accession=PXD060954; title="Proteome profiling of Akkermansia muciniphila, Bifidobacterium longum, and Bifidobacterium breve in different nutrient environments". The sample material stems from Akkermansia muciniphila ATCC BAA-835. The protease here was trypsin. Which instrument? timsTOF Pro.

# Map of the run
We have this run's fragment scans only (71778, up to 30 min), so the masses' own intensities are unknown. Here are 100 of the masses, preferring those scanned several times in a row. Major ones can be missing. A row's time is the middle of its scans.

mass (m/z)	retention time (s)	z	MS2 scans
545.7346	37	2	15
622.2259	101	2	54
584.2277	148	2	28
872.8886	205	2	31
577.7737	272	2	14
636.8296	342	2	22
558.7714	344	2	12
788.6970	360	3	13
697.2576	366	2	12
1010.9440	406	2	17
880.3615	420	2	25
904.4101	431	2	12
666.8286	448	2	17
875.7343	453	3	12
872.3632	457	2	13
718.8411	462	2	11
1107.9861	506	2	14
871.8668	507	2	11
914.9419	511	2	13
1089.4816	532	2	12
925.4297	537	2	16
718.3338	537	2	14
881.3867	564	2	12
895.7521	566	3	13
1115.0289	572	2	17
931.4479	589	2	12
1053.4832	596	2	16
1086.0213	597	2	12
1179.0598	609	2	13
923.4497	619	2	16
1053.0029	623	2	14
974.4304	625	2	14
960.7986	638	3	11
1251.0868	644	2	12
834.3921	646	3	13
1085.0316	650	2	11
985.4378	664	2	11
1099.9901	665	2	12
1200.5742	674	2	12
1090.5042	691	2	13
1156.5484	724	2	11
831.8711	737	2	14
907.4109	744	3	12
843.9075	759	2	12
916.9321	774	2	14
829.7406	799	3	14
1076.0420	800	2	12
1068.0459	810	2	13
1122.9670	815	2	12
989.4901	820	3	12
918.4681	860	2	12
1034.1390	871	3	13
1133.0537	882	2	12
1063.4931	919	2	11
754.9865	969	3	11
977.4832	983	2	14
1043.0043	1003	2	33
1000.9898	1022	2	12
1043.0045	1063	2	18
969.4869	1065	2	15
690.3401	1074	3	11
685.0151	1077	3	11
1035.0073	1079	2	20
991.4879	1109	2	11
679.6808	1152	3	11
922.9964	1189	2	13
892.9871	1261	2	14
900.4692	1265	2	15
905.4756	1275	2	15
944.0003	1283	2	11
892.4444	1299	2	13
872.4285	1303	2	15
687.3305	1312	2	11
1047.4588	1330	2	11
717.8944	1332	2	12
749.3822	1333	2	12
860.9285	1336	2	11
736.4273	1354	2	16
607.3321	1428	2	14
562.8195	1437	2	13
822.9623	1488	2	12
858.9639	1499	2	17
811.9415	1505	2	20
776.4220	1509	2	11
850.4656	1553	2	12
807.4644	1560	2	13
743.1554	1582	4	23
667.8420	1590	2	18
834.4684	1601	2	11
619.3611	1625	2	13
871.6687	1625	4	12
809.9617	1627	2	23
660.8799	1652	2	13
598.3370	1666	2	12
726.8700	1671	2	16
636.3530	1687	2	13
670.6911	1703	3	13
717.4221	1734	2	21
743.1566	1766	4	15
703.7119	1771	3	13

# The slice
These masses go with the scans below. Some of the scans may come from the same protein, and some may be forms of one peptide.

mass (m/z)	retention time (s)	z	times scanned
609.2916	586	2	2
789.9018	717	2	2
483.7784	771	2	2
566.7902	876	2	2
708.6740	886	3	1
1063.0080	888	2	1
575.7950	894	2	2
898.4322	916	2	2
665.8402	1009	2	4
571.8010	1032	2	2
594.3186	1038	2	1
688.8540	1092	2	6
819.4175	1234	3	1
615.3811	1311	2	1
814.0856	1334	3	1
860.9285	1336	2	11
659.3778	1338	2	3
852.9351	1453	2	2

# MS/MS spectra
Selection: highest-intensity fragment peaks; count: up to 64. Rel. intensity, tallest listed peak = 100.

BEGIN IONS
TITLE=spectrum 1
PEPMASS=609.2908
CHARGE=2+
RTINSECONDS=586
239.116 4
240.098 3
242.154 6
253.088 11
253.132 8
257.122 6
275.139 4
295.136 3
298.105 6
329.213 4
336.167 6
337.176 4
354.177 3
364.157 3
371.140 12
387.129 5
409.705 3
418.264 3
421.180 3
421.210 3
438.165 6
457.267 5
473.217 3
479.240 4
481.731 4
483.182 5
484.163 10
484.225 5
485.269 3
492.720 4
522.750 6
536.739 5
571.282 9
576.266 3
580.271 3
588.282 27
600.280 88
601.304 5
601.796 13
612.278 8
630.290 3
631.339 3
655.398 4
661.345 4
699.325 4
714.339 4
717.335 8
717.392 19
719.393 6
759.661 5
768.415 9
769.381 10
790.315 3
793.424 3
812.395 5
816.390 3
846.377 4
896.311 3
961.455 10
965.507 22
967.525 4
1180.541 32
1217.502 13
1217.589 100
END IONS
Possible identities: {"QQMLEPHTPH": "99%"}
Identified fragments: 239.116 (b2-H2O); 240.098 (b2-NH3); 253.132 (y2); 257.122 (b2); 336.167 (y3-H2O); 354.177 (y3); 371.140 (b3-NH3); 473.217 (y4-H2O); 484.225 (b4-NH3); 522.750 (b9-H2O++); 536.739 (y9-NH3++); 588.282 (y5); 600.280 (precursor-H2O++); 612.278 (b5-H2O); 630.290 (b5); 699.325 (y6-H2O); 717.335 (y6); 812.395 (y7-H2O); 846.377 (b7-H2O); 961.455 (y8)

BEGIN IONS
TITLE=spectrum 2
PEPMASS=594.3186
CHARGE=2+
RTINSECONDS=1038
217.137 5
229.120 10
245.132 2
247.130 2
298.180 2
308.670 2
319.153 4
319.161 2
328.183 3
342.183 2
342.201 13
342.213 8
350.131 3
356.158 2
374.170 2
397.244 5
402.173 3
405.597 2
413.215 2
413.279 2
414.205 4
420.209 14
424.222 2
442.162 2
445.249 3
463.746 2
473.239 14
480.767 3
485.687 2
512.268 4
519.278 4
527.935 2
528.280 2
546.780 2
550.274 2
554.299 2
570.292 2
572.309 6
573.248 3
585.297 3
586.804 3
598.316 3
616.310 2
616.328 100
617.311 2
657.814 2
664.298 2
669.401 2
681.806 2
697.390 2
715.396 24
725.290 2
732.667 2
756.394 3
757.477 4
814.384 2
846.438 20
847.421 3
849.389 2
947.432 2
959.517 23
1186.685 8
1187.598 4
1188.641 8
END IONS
Possible identities: {"VELMVPVTN[Deamidated]GK": "95%"}
Identified fragments: 217.137 (internal-LM-CO); 229.120 (b2); 245.132 (internal-LM); 308.670 (y6++); 319.161 (y3); 342.201 (b3); 397.244 (internal-VPVT); 420.209 (y4); 445.249 (a4); 473.239 (b4); 519.278 (y5); 554.299 (b5-H2O); 572.309 (b5); 598.316 (y6-H2O); 616.328 (y6); 697.390 (y7-H2O); 715.396 (y7); 846.438 (y8); 959.517 (y9)

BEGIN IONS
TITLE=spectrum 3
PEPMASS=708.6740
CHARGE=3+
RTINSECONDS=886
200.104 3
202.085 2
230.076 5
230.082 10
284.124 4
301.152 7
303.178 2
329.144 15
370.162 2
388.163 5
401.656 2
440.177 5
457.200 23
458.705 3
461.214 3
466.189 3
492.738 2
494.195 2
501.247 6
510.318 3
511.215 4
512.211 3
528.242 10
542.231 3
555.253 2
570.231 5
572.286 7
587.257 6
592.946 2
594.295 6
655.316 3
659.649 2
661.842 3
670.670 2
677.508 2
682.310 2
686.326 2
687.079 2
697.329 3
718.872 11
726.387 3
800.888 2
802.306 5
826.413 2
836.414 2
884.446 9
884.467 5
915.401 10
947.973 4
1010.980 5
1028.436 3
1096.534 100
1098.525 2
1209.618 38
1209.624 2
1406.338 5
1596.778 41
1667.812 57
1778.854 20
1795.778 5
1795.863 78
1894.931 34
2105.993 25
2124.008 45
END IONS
Possible identities: {"DNVQAC[Carbamidomethyl]NILPDGTSEHVVR": "99%"}
Identified fragments: 200.104 (internal-QA); 202.085 (a2); 230.076 (b2); 301.152 (a3); 329.144 (b3); 388.163 (internal-C[Carbamidomethyl]NI); 440.177 (b4-NH3); 457.200 (b4); 501.247 (internal-C[Carbamidomethyl]NIL); 510.318 (y4); 511.215 (b5-NH3); 528.242 (b5); 718.872 (y13++); 726.387 (y6); 802.306 (b7); 884.467 (y8); 915.401 (b8); 947.973 (y17++); 1096.534 (y10); 1209.624 (y11); 1596.778 (y14); 1667.812 (y15); 1778.854 (y16-NH3); 1795.863 (y16); 1894.931 (y17); 2124.008 (precursor)

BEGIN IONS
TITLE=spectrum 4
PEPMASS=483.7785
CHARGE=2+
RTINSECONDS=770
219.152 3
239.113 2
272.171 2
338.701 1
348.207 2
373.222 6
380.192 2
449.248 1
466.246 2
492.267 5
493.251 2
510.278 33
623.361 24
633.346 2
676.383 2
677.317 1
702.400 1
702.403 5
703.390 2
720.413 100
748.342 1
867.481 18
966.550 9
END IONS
Possible identities: {"VFPLHTPR": "99%"}
Identified fragments: 239.113 (internal-HT); 272.171 (y2); 373.222 (y3); 449.248 (internal-PLHT); 492.267 (y4-H2O); 493.251 (y4-NH3); 510.278 (y4); 623.361 (y5); 702.403 (y6-H2O); 703.390 (y6-NH3); 720.413 (y6); 867.481 (y7); 966.550 (precursor)

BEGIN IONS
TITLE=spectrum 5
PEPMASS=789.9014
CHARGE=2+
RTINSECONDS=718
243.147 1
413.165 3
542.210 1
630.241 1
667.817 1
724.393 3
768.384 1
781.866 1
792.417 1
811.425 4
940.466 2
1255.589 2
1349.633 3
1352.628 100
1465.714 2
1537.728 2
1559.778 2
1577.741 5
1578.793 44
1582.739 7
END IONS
Possible identities: {"LLPAEDESPETIHK": "90%"}
Identified fragments: 413.165 (internal-PAED); 542.210 (internal-PAEDE); 667.817 (y12-H2O++); 724.393 (y6); 768.384 (b7); 811.425 (y7); 940.466 (y8); 1255.589 (y11); 1352.628 (y12); 1465.714 (y13); 1578.793 (precursor)

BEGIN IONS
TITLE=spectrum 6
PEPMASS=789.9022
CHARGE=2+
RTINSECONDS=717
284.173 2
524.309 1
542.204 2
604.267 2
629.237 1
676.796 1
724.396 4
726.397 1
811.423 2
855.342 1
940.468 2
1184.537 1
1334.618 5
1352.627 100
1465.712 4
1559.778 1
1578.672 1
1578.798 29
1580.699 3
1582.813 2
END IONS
The same precursor as scan 5 and at about the same time. Shared peaks include scan 5's y6, y7, y8, y12 and y13.
Possible identities: {"LLPAEDESPETIHK": "99%"}
Identified fragments: 284.173 (y2); 524.309 (b5); 542.204 (internal-PAEDE); 629.237 (internal-PAEDES); 724.396 (y6); 811.423 (y7); 940.468 (y8); 1184.537 (y10); 1334.618 (y12-H2O); 1352.627 (y12); 1465.712 (y13); 1578.798 (precursor)

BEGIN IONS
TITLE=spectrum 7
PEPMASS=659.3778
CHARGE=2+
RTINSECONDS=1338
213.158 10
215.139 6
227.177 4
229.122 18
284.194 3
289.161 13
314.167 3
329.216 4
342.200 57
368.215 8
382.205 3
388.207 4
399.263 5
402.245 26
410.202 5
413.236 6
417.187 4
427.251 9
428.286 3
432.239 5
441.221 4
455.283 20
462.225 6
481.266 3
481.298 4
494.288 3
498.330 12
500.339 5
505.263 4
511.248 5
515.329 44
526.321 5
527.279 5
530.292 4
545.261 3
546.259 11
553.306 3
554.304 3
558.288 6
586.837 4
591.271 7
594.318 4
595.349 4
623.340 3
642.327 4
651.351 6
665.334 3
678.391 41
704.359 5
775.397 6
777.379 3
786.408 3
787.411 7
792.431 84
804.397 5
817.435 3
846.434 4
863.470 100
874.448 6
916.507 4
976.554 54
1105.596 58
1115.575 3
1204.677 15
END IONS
Possible identities: {"LVELANYLLNR": "99%"}
Identified fragments: 213.158 (b2); 227.177 (internal-LL); 289.161 (y2); 314.167 (internal-ELA); 342.200 (b3); 388.207 (y6-NH3++); 402.245 (y3); 413.236 (internal-VELA); 432.239 (y7++); 455.283 (b4); 498.330 (a5); 515.329 (y4); 526.321 (b5); 553.306 (y9++); 594.318 (y10-NH3++); 623.340 (b6-NH3); 678.391 (y5); 775.397 (y6-NH3); 786.408 (b7-NH3); 792.431 (y6); 846.434 (y7-NH3); 863.470 (y7); 916.507 (b8); 976.554 (y8); 1105.596 (y9); 1204.677 (y10)

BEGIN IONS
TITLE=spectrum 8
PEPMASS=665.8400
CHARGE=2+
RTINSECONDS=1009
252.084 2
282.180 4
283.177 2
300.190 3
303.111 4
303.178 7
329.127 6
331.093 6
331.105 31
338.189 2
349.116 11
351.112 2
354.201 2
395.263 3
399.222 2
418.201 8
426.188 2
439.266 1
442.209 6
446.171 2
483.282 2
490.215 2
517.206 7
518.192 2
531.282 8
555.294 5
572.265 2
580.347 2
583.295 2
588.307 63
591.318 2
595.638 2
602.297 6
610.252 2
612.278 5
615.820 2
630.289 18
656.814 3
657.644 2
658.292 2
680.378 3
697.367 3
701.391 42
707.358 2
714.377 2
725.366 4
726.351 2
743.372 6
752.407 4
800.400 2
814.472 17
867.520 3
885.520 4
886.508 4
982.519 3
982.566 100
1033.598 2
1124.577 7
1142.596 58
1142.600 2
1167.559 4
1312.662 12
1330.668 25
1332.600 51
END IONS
Possible identities: {"STC[Carbamidomethyl]PALIGLDGAR": "99%"}
Identified fragments: 282.180 (internal-PAL); 303.178 (y3); 329.127 (internal-C[Carbamidomethyl]PA); 331.105 (b3-H2O); 349.116 (b3); 395.263 (internal-PALI); 399.222 (y8-NH3++); 418.201 (y4); 442.209 (internal-C[Carbamidomethyl]PAL); 446.171 (b4); 483.282 (y10-NH3++); 517.206 (b5); 531.282 (y5); 588.307 (y6); 602.297 (a6); 612.278 (b6-H2O); 630.289 (b6); 701.391 (y7); 725.366 (b7-H2O); 743.372 (b7); 800.400 (b8); 814.472 (y8); 867.520 (y9-H2O); 885.520 (y9); 982.566 (y10); 1124.577 (y11-H2O); 1142.600 (y11); 1330.668 (precursor)

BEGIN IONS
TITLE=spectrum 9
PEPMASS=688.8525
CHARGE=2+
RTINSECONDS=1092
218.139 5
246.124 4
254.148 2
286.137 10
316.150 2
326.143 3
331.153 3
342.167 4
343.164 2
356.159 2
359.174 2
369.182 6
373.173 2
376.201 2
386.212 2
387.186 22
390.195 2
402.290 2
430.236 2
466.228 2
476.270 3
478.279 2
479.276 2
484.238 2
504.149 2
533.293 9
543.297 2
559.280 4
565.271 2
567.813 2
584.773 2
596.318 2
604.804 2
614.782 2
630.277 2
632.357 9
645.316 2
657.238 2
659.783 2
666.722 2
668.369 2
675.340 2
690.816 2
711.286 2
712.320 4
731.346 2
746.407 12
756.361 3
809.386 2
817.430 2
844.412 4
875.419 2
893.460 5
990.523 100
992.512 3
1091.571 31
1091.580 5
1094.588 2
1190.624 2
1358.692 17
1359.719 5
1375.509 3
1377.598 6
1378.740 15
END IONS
Possible identities: {"ADVTPFNVGDTIK": "99%"}
Identified fragments: 286.137 (b3); 316.150 (internal-DVT); 369.182 (b4-H2O); 373.173 (internal-VGDT); 387.186 (b4); 466.228 (b5-H2O); 476.270 (y4); 484.238 (b5); 533.293 (y5); 632.357 (y6); 746.407 (y7); 844.412 (b8); 893.460 (y8); 990.523 (y9); 1091.571 (y10); 1190.624 (y11)

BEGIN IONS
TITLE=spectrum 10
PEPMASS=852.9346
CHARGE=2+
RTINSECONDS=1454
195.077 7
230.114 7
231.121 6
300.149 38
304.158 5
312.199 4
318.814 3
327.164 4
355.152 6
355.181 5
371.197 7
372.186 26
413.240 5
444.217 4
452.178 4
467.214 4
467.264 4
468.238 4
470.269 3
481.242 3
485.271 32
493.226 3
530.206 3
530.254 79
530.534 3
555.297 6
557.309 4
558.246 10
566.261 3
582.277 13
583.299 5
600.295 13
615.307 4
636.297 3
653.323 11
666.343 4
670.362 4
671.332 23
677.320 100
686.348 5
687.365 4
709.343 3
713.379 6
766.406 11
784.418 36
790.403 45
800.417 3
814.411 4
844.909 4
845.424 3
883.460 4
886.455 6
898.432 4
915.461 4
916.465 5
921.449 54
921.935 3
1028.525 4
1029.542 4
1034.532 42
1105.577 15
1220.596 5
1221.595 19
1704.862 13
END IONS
Possible identities: {"TQAALDALMIFPEER": "99%"}
Identified fragments: 230.114 (b2); 304.158 (y2); 372.186 (b4); 413.240 (internal-LDAL); 467.264 (b5-H2O); 468.238 (b5-NH3); 485.271 (b5); 530.254 (y4); 582.277 (b6-H2O); 600.295 (b6); 653.323 (b7-H2O); 671.332 (b7); 677.320 (y5); 766.406 (b8-H2O); 784.418 (b8); 790.403 (y6); 898.432 (b9-NH3); 915.461 (b9); 916.465 (b9 13C); 921.449 (y7); 1028.525 (b10); 1034.532 (y8); 1105.577 (y9); 1220.596 (y10); 1704.862 (precursor)

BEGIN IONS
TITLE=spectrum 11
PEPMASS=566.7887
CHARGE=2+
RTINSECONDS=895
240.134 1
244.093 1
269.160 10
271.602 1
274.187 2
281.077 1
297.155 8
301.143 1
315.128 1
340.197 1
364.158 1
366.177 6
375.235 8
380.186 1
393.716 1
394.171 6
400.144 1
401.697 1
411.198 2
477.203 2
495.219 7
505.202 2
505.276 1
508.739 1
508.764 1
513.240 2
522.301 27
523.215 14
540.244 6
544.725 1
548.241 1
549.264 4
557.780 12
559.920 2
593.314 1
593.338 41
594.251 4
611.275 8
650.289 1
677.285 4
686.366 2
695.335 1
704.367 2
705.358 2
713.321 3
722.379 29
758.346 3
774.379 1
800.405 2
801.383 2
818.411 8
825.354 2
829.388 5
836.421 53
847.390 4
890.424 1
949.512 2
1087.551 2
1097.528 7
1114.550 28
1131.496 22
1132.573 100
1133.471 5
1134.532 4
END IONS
Possible identities: {"GS[Dehydrated]GINEAFTVR": "85%", "something else": "15%"}
Identified fragments: 240.134 (internal-S[Dehydrated]GI); 244.093 (internal-NE); 269.160 (a4); 274.187 (y2); 297.155 (b4); 315.128 (internal-NEA); 375.235 (y3); 394.171 (b5-NH3); 411.198 (b5); 505.276 (y4-NH3); 522.301 (y4); 523.215 (b6-NH3); 540.244 (b6); 557.780 (precursor-H2O++); 593.338 (y5); 594.251 (b7-NH3); 611.275 (b7); 704.367 (y6-H2O); 705.358 (y6-NH3); 722.379 (y6); 758.346 (b8); 818.411 (y7-H2O); 836.421 (y7); 949.512 (y8); 1132.573 (precursor)

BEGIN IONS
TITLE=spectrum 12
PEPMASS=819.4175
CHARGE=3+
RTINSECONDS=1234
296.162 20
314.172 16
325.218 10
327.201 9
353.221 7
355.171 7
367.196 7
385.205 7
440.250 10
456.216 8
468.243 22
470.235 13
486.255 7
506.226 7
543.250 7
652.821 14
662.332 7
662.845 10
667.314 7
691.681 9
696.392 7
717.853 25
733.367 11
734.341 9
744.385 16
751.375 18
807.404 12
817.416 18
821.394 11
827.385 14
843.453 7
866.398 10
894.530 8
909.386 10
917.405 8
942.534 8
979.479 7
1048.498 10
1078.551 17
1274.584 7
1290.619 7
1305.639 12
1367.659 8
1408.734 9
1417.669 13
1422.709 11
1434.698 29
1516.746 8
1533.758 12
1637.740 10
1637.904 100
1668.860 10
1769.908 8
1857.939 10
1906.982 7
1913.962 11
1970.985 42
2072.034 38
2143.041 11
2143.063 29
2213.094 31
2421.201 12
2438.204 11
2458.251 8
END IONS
Possible identities: {"ELAATGGSTM[Oxidation]LIGGQILDLEGEHK": "90%"}
Identified fragments: 296.162 (b3-H2O); 314.172 (b3); 367.196 (b4-H2O); 385.205 (b4); 468.243 (b5-H2O); 470.235 (y4); 486.255 (b5); 827.385 (y7); 917.405 (b10-H2O); 1048.498 (b11); 1408.734 (y13); 1668.860 (y15); 1769.908 (y16); 1857.939 (b19); 1906.982 (y19-CH4SO); 1913.962 (y18); 1970.985 (y19); 2072.034 (y20); 2143.063 (y21)

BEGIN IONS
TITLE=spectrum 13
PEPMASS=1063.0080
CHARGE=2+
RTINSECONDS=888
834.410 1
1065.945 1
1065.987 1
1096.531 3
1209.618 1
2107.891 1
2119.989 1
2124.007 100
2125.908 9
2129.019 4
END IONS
Possible identities: {"DNVQAC[Carbamidomethyl]NILPDGTSEHVVR isolated at M+1": "60%", "something else": "40%"}
Identified fragments: 834.410 (y15++); 1096.531 (y10); 1209.618 (y11); 2124.007 (precursor)

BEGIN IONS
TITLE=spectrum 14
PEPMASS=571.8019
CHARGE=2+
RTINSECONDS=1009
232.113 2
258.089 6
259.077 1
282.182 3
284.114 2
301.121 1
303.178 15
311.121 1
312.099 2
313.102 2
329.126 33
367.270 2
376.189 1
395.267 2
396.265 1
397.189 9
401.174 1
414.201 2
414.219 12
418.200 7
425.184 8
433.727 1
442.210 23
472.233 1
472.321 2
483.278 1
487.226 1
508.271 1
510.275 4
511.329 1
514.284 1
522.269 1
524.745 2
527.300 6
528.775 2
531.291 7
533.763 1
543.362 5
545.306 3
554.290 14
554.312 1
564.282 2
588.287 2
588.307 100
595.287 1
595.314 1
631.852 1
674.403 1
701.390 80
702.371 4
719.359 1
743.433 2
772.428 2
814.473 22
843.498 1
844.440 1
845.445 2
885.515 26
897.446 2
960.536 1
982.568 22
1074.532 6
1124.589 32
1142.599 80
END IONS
Relative to scan 8, this peptide measures about 188.08 Da lighter. The peaks in common include scan 8's y3, y4, y5, y6, y7, y8, y9 and y10. Shifted by that mass: that scan's b4 to 258.089 (b2 here), b5 to 329.126 (b3 here), b6 to 442.210 (b4 here).
Possible identities: {"C[Carbamidomethyl]PALIGLDGAR": "99%"}
Identified fragments: 258.089 (b2); 282.182 (internal-PAL); 303.178 (y3); 329.126 (b3); 401.174 (y4-NH3); 414.219 (a4); 418.200 (y4); 442.210 (b4); 483.278 (y10-NH3++); 531.291 (y5); 588.307 (y6); 701.390 (y7); 814.473 (y8); 885.515 (y9); 897.446 (b9); 982.568 (y10); 1142.599 (precursor)

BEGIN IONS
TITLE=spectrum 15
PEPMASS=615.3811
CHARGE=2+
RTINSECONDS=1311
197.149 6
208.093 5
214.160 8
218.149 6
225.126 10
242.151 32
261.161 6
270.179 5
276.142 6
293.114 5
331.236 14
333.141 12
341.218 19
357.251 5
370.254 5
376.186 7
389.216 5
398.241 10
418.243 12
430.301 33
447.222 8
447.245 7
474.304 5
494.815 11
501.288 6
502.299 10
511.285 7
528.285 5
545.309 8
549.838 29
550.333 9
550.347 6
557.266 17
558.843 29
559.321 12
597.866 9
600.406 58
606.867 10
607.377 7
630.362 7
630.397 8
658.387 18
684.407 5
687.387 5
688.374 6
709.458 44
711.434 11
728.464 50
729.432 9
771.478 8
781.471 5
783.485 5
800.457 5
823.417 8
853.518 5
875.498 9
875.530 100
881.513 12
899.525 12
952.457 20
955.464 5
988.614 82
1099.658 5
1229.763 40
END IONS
Possible identities: {"IQIFQGIVIAK": "99%"}
Identified fragments: 218.149 (y2); 225.126 (b2-NH3); 242.151 (b2); 261.161 (internal-IF); 270.179 (internal-GIV); 331.236 (y3); 389.216 (internal-QIF); 398.241 (internal-QGIV); 430.301 (y4); 474.304 (a4); 494.815 (y9++); 502.299 (b4); 550.333 (y10-NH3++); 558.843 (y10++); 600.406 (y6); 606.867 (precursor-NH3++); 630.362 (b5); 687.387 (b6); 711.434 (y7-NH3); 728.464 (y7); 800.457 (b7); 875.530 (y8); 881.513 (b8-H2O); 899.525 (b8); 988.614 (y9); 1099.658 (y10-NH3); 1229.763 (precursor)
Likely also present: LYEMFMGPLK/2 at m/z 614.81, with 357.251 (y3); 545.309 (y5); 823.417 (y7); 952.457 (y8)

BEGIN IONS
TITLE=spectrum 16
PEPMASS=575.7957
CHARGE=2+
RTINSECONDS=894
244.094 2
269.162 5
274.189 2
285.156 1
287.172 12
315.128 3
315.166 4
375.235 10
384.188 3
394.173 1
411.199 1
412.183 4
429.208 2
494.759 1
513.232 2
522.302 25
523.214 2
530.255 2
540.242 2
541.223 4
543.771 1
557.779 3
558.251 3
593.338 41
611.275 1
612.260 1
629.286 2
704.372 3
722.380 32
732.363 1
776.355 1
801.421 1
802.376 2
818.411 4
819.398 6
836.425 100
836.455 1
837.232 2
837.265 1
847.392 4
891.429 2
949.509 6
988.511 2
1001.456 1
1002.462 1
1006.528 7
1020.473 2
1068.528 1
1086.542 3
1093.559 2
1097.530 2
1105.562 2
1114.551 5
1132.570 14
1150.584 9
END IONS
Against scan 11, the neutral mass is about 18.01 Da heavier. Recurring here: scan 11's y2, y3, y4, y5, y6, y7 and y8. Shifted by that mass: that scan's b4 to 315.166, b5 to 429.208, b6 to 558.251, b7 to 629.286, b8 to 776.355.
Possible identities: {"GSGINEAFTVR": "99%"}
Identified fragments: 244.094 (internal-NE); 274.189 (y2); 285.156 (internal-GIN); 287.172 (a4); 315.128 (internal-NEA); 315.166 (b4); 375.235 (y3); 411.199 (b5-H2O); 412.183 (b5-NH3); 429.208 (b5); 494.759 (y9-H2O++); 522.302 (y4); 530.255 (a6); 540.242 (b6-H2O); 541.223 (b6-NH3); 558.251 (b6); 593.338 (y5); 611.275 (b7-H2O); 612.260 (b7-NH3); 629.286 (b7); 704.372 (y6-H2O); 722.380 (y6); 776.355 (b8); 818.411 (y7-H2O); 819.398 (y7-NH3); 836.425 (y7); 949.509 (y8); 988.511 (y9-H2O); 1006.528 (y9); 1093.559 (y10); 1150.584 (precursor)

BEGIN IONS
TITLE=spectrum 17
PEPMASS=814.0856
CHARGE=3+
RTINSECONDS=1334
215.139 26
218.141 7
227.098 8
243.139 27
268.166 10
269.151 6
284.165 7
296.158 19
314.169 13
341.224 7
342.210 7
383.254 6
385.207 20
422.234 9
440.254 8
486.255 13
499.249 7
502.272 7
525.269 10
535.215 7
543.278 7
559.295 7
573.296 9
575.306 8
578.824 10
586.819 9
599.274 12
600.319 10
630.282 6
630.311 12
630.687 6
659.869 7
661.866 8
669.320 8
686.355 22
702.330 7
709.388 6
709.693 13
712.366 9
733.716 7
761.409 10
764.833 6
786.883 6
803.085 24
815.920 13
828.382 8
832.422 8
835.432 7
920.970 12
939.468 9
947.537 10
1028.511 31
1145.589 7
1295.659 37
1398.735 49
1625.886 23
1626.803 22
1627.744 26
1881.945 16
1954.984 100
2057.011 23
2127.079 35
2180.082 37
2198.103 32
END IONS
Relative to scan 12, this peptide measures about 16.00 Da lighter. Recurring here: scan 12's b3, b4 and b5. Shifted by that mass: scan 12's y19 to 1954.984, y21 to 2127.079.
Possible identities: {"ELAATGGSTMLIGGQILDLEGEHK": "90%"}
Identified fragments: 215.139 (a2); 243.139 (b2); 296.158 (b3-H2O); 314.169 (b3); 385.207 (b4); 486.255 (b5); 525.269 (b6-H2O); 543.278 (b6); 599.274 (y5); 669.320 (b8-H2O); 709.693 (y21+++); 712.366 (y6); 761.409 (y14++); 920.970 (y17++); 1028.511 (y20++); 1145.589 (b12); 1295.659 (y12); 1954.984 (y19); 2127.079 (y21); 2180.082 (y22-H2O); 2198.103 (y22)

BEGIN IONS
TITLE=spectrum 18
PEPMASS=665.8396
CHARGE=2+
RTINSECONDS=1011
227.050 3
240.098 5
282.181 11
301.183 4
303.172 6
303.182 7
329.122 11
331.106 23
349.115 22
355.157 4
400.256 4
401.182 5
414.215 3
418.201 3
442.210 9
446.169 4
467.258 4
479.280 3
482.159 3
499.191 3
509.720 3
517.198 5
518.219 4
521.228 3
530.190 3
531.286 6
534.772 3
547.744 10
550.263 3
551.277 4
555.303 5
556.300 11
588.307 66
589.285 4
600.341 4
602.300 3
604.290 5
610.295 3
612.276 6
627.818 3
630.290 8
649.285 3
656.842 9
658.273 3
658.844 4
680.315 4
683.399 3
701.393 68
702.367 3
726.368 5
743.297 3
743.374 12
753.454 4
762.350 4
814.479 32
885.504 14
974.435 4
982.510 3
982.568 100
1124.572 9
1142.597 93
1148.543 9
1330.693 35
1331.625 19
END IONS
Same precursor as scan 8 and at about the same time. Recurring here: scan 8's y4, y5, y6, y7, y8, y9, y10 and y11.
Possible identities: {"STC[Carbamidomethyl]PALIGLDGAR": "99%"}
Identified fragments: 282.181 (internal-PAL); 303.182 (y3); 331.106 (b3-H2O); 349.115 (b3); 401.182 (y4-NH3); 418.201 (y4); 442.210 (internal-C[Carbamidomethyl]PAL); 446.169 (b4); 499.191 (b5-H2O); 517.198 (b5); 531.286 (y5); 588.307 (y6); 612.276 (b6-H2O); 630.290 (b6); 656.842 (precursor-H2O++); 701.393 (y7); 743.374 (b7); 814.479 (y8); 885.504 (y9); 982.568 (y10); 1124.572 (y11-H2O); 1142.597 (y11)

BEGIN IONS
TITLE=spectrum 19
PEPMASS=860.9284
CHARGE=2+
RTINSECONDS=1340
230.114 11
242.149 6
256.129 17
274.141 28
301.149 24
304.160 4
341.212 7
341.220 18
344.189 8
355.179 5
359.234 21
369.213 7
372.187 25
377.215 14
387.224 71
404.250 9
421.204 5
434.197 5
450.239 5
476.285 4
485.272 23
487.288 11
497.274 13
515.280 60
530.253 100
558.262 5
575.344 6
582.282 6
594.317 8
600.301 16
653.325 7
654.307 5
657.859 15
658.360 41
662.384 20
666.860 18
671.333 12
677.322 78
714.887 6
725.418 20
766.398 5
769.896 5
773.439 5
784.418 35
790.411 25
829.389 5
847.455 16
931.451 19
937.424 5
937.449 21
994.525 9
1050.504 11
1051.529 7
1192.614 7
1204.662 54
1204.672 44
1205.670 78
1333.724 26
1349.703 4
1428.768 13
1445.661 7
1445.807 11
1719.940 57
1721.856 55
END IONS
Compared with scan 10, the neutral mass is about 15.99 Da heavier. Recurring here: that scan's b5, b6, b7, b8, y2, y4, y5 and y6. Shifted by that mass: that scan's b9 to 931.451, y7 to 937.449.
Possible identities: {"TQAALDALM[Oxidation]IFPEER": "99%"}
Identified fragments: 230.114 (b2); 301.149 (b3); 304.160 (y2); 372.187 (b4); 485.272 (b5); 530.253 (y4); 582.282 (b6-H2O); 600.301 (b6); 653.325 (b7-H2O); 654.307 (b7-NH3); 671.333 (b7); 677.322 (y5); 766.398 (b8-H2O); 784.418 (b8); 790.411 (y6); 931.451 (b9); 937.449 (y7); 1349.703 (y11)
Likely also present: SSVLQPLFNASVVTTR/2 at m/z 859.97, with 274.141 (b3); 377.215 (y3); 387.224 (b4); 476.285 (y4); 515.280 (b5); 662.384 (y6); 725.418 (b7); 994.525 (y9); 1204.662 (y11); 1445.807 (y13)

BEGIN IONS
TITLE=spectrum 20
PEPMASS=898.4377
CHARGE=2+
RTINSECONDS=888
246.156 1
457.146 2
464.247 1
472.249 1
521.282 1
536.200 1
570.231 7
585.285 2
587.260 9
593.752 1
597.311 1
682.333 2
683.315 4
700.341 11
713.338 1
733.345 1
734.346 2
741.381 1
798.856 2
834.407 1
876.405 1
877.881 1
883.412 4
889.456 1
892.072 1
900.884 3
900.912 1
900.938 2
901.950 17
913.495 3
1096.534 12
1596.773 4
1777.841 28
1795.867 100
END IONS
Compared with scan 3, this peptide measures about 328.14 Da lighter. Recurring here: that scan's y10 and y14. Moved by the same mass: that scan's b8 to 587.260 (b5 here).
Possible identities: {"QAC[Carbamidomethyl]NILPDGTSEHVVR": "90%"}
Identified fragments: 457.146 (b4-NH3); 570.231 (b5-NH3); 587.260 (b5); 682.333 (b6-H2O); 683.315 (b6-NH3); 700.341 (b6); 834.407 (y15++); 1096.534 (y10); 1596.773 (y14); 1795.867 (precursor)

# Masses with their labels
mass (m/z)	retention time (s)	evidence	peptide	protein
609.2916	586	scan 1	QQMLEPHTPH	ppk
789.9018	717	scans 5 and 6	LLPAEDESPETIHK	Polyprenyl synthetase (B2URK4)
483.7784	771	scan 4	VFPLHTPR	rplS
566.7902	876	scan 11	GS[Dehydrated]GINEAFTVR	rplS
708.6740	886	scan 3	DNVQAC[Carbamidomethyl]NILPDGTSEHVVR	ppk
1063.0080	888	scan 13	DNVQAC[Carbamidomethyl]NILPDGTSEHVVR isolated at M+1 (uncertain)	ppk, if the peptide is right
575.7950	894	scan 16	GSGINEAFTVR	rplS
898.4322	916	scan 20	QAC[Carbamidomethyl]NILPDGTSEHVVR	ppk
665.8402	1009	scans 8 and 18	STC[Carbamidomethyl]PALIGLDGAR	Polyprenyl synthetase (B2URK4)
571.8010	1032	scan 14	C[Carbamidomethyl]PALIGLDGAR	Polyprenyl synthetase (B2URK4)
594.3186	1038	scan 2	VELMVPVTN[Deamidated]GK	ppk
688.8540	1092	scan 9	ADVTPFNVGDTIK	rplS
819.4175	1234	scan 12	ELAATGGSTM[Oxidation]LIGGQILDLEGEHK	Polyprenyl synthetase (B2URK4)
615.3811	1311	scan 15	IQIFQGIVIAK	rplS
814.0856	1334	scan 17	ELAATGGSTMLIGGQILDLEGEHK	Polyprenyl synthetase (B2URK4)
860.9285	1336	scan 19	TQAALDALM[Oxidation]IFPEER	Polyprenyl synthetase (B2URK4)
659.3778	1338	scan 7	LVELANYLLNR	Polyprenyl synthetase (B2URK4)
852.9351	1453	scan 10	TQAALDALMIFPEER	Polyprenyl synthetase (B2URK4)

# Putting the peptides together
- Scans 1, 2, 3 and 20: 4 peptides of Polyphosphate kinase (ppk, B2UQN5). These scans cover residues 614-624, 639-657 and 686-695 of its 695 residues. Scan 13 may belong here too.
- Scans 4, 9, 11, 15 and 16: 4 peptides of Large ribosomal subunit protein bL19 (rplS, B2UM93). These scans cover residues 14-26, 39-49, 51-61 and 72-79 of its 115 residues.
- Scans 5, 6, 7, 8, 10, 12, 14, 17, 18 and 19: 6 peptides of Polyprenyl synthetase (Amuc_1264, B2URK4). These scans cover residues 24-37, 145-168, 248-260, 267-281 and 285-295 of its 297 residues.